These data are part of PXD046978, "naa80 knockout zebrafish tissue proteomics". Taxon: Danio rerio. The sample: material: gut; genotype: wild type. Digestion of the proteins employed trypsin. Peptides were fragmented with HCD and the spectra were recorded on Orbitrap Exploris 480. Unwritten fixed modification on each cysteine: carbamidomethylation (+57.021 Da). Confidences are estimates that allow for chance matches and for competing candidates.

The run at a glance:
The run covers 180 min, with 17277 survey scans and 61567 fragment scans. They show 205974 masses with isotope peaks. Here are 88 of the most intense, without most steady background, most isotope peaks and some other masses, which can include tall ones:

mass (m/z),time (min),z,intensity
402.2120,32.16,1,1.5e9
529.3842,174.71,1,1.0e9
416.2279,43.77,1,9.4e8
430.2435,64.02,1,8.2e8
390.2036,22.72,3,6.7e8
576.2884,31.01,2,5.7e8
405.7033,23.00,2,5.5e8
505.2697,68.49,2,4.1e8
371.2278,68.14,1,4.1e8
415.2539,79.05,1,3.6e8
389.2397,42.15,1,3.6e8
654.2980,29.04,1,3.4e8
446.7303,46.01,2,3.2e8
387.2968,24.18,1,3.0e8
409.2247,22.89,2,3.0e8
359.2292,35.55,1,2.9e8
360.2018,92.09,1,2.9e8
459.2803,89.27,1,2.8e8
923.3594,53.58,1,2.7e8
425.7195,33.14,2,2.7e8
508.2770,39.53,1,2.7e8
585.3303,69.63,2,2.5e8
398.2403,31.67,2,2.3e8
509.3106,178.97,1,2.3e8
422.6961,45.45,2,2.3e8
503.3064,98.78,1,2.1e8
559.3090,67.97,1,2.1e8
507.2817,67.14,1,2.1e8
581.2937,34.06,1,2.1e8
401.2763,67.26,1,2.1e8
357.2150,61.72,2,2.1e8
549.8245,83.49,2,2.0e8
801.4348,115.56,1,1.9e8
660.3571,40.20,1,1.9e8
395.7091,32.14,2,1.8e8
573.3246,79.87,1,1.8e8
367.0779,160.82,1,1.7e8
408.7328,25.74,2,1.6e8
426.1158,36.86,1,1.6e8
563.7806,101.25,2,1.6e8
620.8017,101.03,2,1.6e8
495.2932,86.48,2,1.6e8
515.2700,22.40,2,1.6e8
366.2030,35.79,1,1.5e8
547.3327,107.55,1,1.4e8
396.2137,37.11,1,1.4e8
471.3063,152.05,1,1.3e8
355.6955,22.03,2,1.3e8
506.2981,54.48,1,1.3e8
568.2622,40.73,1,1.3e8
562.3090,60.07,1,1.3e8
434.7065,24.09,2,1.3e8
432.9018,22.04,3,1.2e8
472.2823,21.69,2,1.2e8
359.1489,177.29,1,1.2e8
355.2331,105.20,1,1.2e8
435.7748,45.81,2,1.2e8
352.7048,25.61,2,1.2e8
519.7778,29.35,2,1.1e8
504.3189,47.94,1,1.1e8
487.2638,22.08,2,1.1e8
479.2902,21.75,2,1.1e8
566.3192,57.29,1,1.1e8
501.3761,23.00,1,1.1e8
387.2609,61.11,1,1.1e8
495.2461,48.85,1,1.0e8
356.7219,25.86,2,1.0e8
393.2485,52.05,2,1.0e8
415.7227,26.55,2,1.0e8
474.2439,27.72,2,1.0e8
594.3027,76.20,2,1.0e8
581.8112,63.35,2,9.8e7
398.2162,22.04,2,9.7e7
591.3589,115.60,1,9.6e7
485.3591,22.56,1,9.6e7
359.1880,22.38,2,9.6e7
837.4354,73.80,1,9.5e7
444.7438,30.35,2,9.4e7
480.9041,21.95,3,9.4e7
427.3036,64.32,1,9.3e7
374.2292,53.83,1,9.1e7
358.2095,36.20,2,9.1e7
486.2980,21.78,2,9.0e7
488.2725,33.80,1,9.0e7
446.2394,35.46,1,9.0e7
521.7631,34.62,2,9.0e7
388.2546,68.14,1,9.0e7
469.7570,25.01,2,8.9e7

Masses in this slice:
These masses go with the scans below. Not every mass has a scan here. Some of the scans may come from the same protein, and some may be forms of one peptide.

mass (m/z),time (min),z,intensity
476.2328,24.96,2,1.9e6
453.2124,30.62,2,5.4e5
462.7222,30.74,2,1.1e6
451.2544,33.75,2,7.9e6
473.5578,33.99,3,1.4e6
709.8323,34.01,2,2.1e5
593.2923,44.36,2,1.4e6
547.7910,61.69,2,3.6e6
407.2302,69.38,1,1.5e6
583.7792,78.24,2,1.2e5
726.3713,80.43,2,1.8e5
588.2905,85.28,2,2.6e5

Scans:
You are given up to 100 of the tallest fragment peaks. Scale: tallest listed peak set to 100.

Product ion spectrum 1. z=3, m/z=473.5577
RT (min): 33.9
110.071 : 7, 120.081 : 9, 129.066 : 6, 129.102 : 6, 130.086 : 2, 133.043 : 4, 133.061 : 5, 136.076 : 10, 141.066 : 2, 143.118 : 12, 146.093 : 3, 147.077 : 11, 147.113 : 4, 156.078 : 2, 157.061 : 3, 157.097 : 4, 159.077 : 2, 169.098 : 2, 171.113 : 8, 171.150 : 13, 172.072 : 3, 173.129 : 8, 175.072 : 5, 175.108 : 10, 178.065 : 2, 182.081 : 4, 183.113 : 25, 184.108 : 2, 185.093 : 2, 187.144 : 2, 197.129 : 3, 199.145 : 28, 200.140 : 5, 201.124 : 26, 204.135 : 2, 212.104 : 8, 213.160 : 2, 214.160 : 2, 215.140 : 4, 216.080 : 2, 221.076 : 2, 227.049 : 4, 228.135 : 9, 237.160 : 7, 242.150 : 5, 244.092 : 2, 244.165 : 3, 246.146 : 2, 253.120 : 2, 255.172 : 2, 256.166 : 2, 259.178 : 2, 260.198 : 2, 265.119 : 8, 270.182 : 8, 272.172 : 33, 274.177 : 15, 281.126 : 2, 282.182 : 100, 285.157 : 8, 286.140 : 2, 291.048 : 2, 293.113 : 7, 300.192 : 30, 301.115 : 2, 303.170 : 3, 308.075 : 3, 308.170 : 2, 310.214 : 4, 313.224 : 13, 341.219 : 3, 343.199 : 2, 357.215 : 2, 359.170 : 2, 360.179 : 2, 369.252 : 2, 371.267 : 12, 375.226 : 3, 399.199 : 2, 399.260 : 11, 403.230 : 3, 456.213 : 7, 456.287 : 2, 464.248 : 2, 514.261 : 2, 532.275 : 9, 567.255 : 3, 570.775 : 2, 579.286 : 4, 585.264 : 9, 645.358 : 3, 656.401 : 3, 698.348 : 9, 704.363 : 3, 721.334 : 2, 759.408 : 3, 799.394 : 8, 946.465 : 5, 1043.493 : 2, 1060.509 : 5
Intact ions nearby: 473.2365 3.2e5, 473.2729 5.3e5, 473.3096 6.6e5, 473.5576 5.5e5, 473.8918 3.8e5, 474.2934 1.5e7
Peak labels: 147.11 -> y1 +K, 399.20 -> y3 +HD, 585.26 -> y5 +EG, 698.35 -> y6 +L, 799.39 -> y7 +T, 946.47 -> y8 +F, 1060.51 -> y9 +N, 579.29 -> y10++ +P, 175.07 -> b2 +SS, 129.10 -> y1-H2O, 130.09 -> y1-NH3, 567.26 -> y5-H2O, 570.78 -> y10-NH3++, 157.06 -> b2-H2O, 244.09 -> b3-H2O, 147.08 -> a2, 110.07 -> immonium H, 120.08 -> immonium F
ID: SSSPNFTLEGHDK
Posterior probability: 0.90
Protein: Coatomer subunit beta' (copb2, Q6JWU7)

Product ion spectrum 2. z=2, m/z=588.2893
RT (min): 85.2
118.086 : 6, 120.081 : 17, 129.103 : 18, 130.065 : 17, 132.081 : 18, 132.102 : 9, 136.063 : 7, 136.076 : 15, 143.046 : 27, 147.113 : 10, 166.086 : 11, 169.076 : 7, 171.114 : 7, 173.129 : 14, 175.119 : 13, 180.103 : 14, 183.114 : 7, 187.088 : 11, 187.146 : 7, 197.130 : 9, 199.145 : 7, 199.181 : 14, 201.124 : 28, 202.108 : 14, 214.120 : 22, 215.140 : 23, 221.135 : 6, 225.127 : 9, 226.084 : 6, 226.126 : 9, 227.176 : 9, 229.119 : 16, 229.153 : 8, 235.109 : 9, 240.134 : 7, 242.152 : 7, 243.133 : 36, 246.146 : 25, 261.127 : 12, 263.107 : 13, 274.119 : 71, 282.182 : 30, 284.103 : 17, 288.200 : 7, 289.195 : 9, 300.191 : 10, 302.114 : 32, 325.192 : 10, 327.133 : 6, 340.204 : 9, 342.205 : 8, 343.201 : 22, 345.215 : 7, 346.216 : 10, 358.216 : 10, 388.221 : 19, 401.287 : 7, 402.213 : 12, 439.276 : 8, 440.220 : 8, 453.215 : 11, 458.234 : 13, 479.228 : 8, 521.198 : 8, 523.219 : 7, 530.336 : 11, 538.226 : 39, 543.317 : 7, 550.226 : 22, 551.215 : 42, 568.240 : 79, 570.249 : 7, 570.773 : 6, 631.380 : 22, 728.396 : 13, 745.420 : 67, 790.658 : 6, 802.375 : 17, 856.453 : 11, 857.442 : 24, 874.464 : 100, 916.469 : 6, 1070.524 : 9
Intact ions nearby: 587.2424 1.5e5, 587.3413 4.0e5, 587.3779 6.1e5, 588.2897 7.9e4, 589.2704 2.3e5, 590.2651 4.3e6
Peak labels: 175.12 -> y1 +R, 288.20 -> y2 +I, 401.29 -> y3 +L, 631.38 -> y5 +TE, 745.42 -> y6 +N, 874.46 -> y7 +E, 302.11 -> b2 +DW, 728.40 -> y6-NH3, 856.45 -> y7-H2O, 857.44 -> y7-NH3, 284.10 -> b2-H2O, 274.12 -> a2
ID: DWENTELIR
Posterior probability: 0.99
Protein: Coatomer subunit beta' (copb2, Q6JWU7)

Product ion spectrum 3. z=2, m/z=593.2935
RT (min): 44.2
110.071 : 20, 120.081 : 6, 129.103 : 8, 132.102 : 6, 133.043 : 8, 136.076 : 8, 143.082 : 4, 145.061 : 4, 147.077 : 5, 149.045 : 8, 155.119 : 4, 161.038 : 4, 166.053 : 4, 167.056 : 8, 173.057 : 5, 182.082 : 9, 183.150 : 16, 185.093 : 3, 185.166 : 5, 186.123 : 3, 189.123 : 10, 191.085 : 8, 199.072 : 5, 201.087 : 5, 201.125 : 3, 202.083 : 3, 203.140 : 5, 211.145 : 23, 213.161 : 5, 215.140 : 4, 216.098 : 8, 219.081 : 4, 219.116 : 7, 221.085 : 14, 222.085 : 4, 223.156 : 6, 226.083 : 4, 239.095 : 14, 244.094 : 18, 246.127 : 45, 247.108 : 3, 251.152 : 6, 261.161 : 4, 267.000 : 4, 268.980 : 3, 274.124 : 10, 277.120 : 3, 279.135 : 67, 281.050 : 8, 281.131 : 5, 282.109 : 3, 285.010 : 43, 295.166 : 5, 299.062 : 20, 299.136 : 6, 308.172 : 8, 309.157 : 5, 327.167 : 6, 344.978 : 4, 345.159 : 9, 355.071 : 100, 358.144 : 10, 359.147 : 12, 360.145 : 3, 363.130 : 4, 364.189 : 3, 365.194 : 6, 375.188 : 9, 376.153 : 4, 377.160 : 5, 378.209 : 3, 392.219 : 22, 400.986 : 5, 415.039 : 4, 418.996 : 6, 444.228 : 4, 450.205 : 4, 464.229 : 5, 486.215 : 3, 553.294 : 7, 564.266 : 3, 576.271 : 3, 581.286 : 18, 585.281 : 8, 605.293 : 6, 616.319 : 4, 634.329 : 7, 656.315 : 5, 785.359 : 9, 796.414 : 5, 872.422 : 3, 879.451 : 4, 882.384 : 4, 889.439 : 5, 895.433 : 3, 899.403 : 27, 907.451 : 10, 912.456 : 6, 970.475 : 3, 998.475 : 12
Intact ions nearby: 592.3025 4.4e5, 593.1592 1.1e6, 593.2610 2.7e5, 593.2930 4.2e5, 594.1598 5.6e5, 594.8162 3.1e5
Peak labels: 182.08 -> y1 +Y, 279.14 -> y2 +P, 605.29 -> y5 +PTQ, 912.46 -> y8 +AVH, 274.12 -> b2 +CI, 345.16 -> b3 +A, 444.23 -> b4 +V, 581.29 -> b5 +H, 907.45 -> b8 +PTQ, 895.43 -> y8-NH3, 889.44 -> b8-H2O, 133.04 -> a1, 246.13 -> a2, 553.29 -> a5, 879.45 -> a8, 308.17 -> AVH internal, 309.16 -> PTQ-H2O internal, 327.17 -> PTQ internal, 464.23 -> HPTQ internal, 110.07 -> immonium H, 136.08 -> immonium Y
ID: CIAVHPTQPY
Posterior probability: 0.95
Protein: Coatomer subunit beta' (copb2, Q6JWU7)

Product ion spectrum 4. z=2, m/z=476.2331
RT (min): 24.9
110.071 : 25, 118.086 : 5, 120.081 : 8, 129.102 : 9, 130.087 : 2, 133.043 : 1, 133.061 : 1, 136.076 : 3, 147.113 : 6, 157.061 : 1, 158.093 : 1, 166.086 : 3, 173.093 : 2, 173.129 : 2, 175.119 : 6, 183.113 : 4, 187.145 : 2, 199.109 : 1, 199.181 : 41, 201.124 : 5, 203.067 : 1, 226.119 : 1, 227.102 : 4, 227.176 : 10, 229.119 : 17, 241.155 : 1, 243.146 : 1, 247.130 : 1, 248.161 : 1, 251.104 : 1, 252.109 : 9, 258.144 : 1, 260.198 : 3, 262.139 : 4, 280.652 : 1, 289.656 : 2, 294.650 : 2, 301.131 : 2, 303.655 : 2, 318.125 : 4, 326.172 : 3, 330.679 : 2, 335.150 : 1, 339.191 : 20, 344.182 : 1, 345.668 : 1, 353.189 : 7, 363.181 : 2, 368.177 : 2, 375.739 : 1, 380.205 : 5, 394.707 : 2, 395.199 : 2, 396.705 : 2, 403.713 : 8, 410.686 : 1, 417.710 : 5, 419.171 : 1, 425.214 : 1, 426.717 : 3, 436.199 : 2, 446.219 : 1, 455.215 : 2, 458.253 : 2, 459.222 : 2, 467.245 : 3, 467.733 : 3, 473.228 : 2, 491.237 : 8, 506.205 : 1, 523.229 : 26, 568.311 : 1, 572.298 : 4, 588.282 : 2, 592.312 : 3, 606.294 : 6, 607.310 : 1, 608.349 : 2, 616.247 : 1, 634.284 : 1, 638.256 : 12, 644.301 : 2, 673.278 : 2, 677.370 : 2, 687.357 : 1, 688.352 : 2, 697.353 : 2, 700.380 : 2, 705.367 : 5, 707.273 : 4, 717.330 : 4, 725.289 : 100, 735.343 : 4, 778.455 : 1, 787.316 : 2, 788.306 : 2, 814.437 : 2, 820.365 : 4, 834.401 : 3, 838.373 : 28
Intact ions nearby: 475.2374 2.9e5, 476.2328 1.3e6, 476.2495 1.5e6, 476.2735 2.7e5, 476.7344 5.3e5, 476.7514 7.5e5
Peak labels: 175.12 -> y1 +R, 335.15 -> y2 +C, 436.20 -> y3 +T, 523.23 -> y4 +S, 725.29 -> y6 +DS, 838.37 -> y7 +L, 227.18 -> b2 +LL, 158.09 -> y1-NH3, 318.13 -> y2-NH3, 419.17 -> y3-NH3, 506.21 -> y4-NH3, 707.27 -> y6-H2O, 820.37 -> y7-H2O, 410.69 -> y7-H2O++, 199.18 -> a2, 201.12 -> LD-CO internal, 203.07 -> DS internal, 229.12 -> LD internal, 133.04 -> immonium C(cam)
ID: LLDSSTCR
Posterior probability: 0.90
Protein: F-box only protein 7 isoform X1 (fbxo7, A0AC58J761)

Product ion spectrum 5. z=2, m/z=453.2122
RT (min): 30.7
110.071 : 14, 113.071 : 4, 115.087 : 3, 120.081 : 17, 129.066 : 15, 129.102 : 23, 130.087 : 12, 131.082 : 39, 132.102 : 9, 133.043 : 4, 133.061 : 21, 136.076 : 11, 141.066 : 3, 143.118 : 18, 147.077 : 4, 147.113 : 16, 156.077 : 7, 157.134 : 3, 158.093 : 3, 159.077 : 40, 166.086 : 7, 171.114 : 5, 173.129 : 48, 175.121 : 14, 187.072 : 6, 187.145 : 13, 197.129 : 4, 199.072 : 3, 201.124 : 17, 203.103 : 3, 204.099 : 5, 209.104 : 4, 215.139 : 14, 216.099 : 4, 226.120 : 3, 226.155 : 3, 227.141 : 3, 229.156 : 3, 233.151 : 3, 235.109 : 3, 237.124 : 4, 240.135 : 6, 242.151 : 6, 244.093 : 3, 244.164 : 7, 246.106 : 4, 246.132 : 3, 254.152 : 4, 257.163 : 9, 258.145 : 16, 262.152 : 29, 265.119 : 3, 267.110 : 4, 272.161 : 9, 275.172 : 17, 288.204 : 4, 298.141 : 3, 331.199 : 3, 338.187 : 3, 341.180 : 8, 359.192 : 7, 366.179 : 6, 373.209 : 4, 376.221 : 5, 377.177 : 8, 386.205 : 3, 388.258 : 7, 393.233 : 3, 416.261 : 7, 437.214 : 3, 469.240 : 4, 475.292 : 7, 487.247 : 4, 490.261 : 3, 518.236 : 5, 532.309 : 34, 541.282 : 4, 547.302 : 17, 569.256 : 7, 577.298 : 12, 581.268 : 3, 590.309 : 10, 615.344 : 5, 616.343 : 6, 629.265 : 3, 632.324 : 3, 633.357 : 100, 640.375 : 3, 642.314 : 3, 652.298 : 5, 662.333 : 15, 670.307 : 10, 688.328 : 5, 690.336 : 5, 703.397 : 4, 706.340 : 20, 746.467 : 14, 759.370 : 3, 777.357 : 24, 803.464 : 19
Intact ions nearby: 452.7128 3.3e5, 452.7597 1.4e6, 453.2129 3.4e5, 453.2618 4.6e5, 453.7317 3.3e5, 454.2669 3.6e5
Peak labels: 175.12 -> y1 +R, 288.20 -> y2 +I, 416.26 -> y3 +Q, 547.30 -> y4 +M, 662.33 -> y5 +D, 777.36 -> y6 +D, 129.07 -> b2 +GA, 244.09 -> b3 +D, 158.09 -> y1-NH3, 216.10 -> a3
ID: GADDMQIR
Posterior probability: 0.90
Protein: Coatomer subunit beta' (copb2, Q6JWU7)

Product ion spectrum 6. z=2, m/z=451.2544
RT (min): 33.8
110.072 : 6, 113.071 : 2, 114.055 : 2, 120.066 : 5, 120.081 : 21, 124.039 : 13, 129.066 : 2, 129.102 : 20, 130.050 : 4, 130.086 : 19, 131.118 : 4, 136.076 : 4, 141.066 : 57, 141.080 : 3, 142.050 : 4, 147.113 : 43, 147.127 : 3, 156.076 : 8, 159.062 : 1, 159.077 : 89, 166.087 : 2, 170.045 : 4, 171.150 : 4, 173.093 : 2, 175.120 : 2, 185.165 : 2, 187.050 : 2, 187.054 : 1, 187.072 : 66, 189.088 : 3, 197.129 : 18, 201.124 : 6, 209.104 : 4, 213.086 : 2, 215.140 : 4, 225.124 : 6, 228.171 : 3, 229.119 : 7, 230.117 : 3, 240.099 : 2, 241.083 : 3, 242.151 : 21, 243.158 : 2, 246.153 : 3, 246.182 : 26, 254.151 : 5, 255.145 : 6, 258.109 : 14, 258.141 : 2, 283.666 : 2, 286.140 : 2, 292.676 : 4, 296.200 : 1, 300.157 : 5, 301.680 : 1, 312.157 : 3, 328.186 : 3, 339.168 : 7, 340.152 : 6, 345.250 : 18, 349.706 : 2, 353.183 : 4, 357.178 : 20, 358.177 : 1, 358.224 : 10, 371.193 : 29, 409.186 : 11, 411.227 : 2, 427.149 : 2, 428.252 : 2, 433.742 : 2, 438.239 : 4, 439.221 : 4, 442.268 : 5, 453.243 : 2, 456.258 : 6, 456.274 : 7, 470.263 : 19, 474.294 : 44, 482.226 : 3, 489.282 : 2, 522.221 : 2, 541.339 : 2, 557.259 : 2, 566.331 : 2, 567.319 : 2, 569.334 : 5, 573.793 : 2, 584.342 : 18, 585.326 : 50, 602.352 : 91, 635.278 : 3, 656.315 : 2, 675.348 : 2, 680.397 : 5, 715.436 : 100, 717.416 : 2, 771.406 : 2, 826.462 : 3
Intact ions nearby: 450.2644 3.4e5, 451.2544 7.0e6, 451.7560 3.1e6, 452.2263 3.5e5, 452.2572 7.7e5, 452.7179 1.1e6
Peak labels: 147.11 -> y1 +K, 246.18 -> y2 +V, 345.25 -> y3 +V, 474.29 -> y4 +E, 602.35 -> y5 +Q, 301.68 -> y5++, 715.44 -> y6 +I, 358.22 -> y6++, 187.07 -> b2 +GE, 300.16 -> b3 +I, 557.26 -> b5 +QE, 129.10 -> y1-H2O, 130.09 -> y1-NH3, 228.17 -> y2-H2O, 584.34 -> y5-H2O, 585.33 -> y5-NH3, 292.68 -> y5-H2O++, 349.71 -> y6-NH3++, 826.46 -> y7-H2O, 159.08 -> a2, 201.12 -> EV-CO internal, 229.12 -> EV internal, 240.10 -> QE-H2O internal, 242.15 -> IQ internal, 258.11 -> QE internal, 328.19 -> EVV internal, 339.17 -> QEV-H2O internal, 353.18 -> EIQ-H2O internal, 357.18 -> QEV internal, 371.19 -> EIQ internal, 470.26 -> IQEV internal
ID: GEIQEVVK
Posterior probability: 0.99
Protein: Coatomer subunit beta' (copb2, Q6JWU7)

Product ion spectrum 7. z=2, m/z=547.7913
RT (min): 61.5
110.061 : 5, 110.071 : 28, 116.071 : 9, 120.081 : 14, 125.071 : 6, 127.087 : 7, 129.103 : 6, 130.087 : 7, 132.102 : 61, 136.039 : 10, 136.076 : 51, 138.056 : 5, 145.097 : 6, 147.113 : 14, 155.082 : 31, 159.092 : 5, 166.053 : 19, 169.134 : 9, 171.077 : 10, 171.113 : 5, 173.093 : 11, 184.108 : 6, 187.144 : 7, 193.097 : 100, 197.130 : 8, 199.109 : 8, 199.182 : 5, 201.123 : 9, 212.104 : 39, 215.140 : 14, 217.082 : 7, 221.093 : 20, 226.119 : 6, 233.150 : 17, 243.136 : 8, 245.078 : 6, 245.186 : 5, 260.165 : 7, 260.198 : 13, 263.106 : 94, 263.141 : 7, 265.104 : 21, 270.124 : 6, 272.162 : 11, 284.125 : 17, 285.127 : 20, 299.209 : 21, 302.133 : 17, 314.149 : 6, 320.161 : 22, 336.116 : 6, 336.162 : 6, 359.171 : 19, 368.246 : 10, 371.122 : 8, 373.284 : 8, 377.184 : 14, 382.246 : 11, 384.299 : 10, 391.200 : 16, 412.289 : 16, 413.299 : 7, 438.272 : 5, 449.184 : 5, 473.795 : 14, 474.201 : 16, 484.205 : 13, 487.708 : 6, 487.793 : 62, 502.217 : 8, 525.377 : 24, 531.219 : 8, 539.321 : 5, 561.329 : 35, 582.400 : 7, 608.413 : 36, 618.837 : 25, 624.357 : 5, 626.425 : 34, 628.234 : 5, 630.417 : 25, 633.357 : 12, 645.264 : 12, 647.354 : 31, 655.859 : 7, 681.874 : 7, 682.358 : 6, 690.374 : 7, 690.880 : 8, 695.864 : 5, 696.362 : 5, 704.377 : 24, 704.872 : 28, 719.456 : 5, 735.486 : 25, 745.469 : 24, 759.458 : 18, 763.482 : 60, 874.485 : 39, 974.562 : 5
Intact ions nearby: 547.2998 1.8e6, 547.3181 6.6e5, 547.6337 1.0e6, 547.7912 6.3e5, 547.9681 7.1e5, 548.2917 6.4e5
Peak labels: 147.11 -> y1 +K, 260.20 -> y2 +I, 373.28 -> y3 +I, 630.42 -> y6 +GSI, 759.46 -> y7 +E, 874.49 -> y8 +D, 221.09 -> b2 +GY, 336.12 -> b3 +D, 129.10 -> y1-H2O, 130.09 -> y1-NH3, 193.10 -> a2, 136.08 -> immonium Y
ID: GYDEGSIIIK
Posterior probability: 0.80
Other possibilities: none of these (confidence 0.20)
Protein: Coatomer subunit beta' (copb2, Q6JWU7), if the peptide is right

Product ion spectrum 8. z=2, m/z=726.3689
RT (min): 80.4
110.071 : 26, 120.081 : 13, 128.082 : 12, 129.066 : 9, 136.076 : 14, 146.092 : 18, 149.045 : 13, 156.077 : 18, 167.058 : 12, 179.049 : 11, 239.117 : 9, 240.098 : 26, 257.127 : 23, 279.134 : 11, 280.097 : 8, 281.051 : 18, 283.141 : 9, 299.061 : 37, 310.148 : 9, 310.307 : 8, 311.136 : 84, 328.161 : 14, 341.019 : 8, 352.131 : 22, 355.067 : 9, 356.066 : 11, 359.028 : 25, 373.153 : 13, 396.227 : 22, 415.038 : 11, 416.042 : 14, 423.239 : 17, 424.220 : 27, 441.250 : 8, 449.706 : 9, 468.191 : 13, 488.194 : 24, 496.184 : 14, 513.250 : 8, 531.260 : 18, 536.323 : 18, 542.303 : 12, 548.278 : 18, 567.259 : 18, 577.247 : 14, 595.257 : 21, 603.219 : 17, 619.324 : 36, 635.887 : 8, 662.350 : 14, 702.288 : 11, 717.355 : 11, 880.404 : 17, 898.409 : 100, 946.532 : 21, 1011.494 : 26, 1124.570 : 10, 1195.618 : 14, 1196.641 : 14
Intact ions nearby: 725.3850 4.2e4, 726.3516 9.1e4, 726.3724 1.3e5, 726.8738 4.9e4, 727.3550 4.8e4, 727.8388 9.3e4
Peak labels: 1124.57 -> y10, 1195.62 -> y11 +A, 257.13 -> b2 +QQ, 328.16 -> b3 +A, 441.25 -> b4 +L, 1011.49 -> b10, 239.12 -> b2-H2O, 240.10 -> b2-NH3, 310.15 -> b3-H2O, 311.14 -> b3-NH3, 423.24 -> b4-H2O, 424.22 -> b4-NH3, 717.36 -> precursor-H2O++, 110.07 -> immonium H
ID: QQALAVSTDPEHR
Posterior probability: 0.65
Other possibilities: none of these (confidence 0.35)
Protein: Coatomer subunit beta' (copb2, Q6JWU7), if the peptide is right

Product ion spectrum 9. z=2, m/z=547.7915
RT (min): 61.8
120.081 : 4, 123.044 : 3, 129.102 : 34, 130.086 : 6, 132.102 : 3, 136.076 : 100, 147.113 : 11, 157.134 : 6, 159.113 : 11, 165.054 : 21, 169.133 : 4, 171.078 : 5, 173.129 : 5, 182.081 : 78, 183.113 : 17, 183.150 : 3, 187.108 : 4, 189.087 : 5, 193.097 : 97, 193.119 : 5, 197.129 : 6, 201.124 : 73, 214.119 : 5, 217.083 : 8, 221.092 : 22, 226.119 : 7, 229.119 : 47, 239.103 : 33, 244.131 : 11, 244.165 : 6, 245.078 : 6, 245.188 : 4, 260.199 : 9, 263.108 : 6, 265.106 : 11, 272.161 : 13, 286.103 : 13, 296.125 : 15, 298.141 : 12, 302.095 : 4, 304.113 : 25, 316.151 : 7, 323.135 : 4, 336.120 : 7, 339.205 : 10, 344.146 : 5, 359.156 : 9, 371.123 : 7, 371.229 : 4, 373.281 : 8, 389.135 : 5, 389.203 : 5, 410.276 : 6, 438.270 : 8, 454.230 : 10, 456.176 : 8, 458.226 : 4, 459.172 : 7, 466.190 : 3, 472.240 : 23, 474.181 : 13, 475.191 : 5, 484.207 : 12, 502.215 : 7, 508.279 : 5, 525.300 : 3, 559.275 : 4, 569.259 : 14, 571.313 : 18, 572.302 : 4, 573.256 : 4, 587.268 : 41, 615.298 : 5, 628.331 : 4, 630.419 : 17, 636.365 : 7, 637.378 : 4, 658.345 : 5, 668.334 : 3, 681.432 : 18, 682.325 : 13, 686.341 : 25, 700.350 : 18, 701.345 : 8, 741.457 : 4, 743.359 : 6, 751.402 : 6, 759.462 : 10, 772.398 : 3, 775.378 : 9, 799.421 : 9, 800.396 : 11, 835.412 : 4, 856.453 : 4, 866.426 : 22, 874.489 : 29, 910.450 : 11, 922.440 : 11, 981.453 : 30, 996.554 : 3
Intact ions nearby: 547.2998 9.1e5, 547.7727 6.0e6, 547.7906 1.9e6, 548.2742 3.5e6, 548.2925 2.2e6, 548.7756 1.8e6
Peak labels: 147.11 -> y1 +K, 260.20 -> y2 +I, 373.28 -> y3 +I, 630.42 -> y6 +GSI, 759.46 -> y7 +E, 874.49 -> y8 +D, 221.09 -> b2 +GY, 336.12 -> b3 +D, 129.10 -> y1-H2O, 130.09 -> y1-NH3, 741.46 -> y7-H2O, 371.23 -> y7-H2O++, 193.10 -> a2, 136.08 -> immonium Y
ID: GYDEGSIIIK
Posterior probability: 0.80
Other possibilities: none of these (confidence 0.20)
Protein: Coatomer subunit beta' (copb2, Q6JWU7), if the peptide is right

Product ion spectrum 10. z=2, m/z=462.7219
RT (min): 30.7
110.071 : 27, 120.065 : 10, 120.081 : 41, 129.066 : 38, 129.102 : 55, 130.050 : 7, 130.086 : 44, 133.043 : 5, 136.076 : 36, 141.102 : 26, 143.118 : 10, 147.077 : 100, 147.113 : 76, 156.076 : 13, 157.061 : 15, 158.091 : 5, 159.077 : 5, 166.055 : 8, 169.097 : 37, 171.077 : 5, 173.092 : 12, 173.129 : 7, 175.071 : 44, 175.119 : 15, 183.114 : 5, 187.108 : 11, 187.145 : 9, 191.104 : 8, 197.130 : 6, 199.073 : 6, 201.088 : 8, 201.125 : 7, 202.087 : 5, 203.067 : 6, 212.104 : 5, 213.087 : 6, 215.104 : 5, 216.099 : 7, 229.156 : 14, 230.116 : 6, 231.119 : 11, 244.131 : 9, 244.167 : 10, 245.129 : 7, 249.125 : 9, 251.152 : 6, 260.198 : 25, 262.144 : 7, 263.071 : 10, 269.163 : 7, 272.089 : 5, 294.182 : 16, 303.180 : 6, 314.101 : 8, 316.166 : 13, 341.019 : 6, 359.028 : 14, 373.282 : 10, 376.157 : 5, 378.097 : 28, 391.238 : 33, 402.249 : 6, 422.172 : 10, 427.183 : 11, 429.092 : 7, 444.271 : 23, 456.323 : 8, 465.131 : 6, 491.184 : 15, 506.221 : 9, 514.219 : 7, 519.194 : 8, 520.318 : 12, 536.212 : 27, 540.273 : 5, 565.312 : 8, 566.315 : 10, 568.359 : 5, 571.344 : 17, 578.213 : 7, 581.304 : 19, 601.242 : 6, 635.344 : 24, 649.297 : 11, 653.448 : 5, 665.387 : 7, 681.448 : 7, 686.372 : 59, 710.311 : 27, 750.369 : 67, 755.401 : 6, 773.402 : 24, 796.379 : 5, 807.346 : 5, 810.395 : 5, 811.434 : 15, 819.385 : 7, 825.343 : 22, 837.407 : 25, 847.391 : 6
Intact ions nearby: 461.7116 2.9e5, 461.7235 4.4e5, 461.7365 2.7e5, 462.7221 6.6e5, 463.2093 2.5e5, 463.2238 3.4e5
Peak labels: 147.11 -> y1 +K, 260.20 -> y2 +I, 373.28 -> y3 +L, 520.32 -> y4 +M[Oxidation], 635.34 -> y5 +D, 750.37 -> y6 +D, 837.41 -> y7 +S, 175.07 -> b2 +SS, 129.10 -> y1-H2O, 130.09 -> y1-NH3, 571.34 -> y5-CH4SO, 686.37 -> y6-CH4SO, 773.40 -> y7-CH4SO, 819.39 -> y7-H2O, 157.06 -> b2-H2O, 272.09 -> b3-H2O, 147.08 -> a2, 376.16 -> DM[Oxidation]L internal, 378.10 -> DDM[Oxidation] internal, 465.13 -> SDDM[Oxidation] internal, 491.18 -> DDM[Oxidation]L internal
ID: SSDDM[Oxidation]LIK
Posterior probability: 0.99
Protein: Coatomer subunit beta' (copb2, Q6JWU7)

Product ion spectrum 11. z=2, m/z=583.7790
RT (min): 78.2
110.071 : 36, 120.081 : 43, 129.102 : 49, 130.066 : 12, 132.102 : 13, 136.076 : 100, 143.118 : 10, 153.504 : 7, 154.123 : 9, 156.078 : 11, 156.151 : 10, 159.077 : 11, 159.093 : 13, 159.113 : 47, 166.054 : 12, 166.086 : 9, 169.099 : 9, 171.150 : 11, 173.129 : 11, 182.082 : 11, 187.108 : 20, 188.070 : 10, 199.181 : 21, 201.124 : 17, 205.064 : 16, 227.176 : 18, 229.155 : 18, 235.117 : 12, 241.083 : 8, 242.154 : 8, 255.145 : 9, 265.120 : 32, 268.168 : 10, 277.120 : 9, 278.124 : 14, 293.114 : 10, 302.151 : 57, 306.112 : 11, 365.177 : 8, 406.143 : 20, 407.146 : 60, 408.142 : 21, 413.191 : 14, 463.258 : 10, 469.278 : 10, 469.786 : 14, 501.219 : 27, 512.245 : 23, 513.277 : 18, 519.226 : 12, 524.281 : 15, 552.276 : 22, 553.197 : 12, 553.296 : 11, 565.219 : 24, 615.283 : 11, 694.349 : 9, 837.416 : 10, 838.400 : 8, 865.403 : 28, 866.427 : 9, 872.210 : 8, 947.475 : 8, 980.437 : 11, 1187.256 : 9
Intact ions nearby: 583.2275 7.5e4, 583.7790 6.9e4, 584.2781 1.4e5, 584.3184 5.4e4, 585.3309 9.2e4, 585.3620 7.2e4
Peak labels: none
ID: none found

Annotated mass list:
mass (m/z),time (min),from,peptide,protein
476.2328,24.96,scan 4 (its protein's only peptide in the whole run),LLDSSTCR,fbxo7 (rests on one peptide)
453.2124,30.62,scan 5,GADDMQIR,copb2
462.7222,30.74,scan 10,SSDDM[Oxidation]LIK,copb2
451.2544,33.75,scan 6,GEIQEVVK,copb2
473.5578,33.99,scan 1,SSSPNFTLEGHDK,copb2
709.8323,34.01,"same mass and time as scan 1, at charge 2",SSSPNFTLEGHDK,copb2
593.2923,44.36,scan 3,CIAVHPTQPY,copb2
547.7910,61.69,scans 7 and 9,GYDEGSIIIK (uncertain),"copb2, if the peptide is right"
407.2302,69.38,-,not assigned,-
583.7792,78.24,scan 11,not assigned,-
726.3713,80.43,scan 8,QQALAVSTDPEHR (uncertain),"copb2, if the peptide is right"
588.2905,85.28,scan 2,DWENTELIR,copb2

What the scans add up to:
- Scans 1, 2, 3, 5, 6 and 10: 6 peptides of Coatomer subunit beta' (copb2, Q6JWU7). These scans cover residues 75-82, 104-113, 117-124, 174-186, 451-459 and 518-525 of its 934 residues. Scans 7, 8 and 9 may belong here too.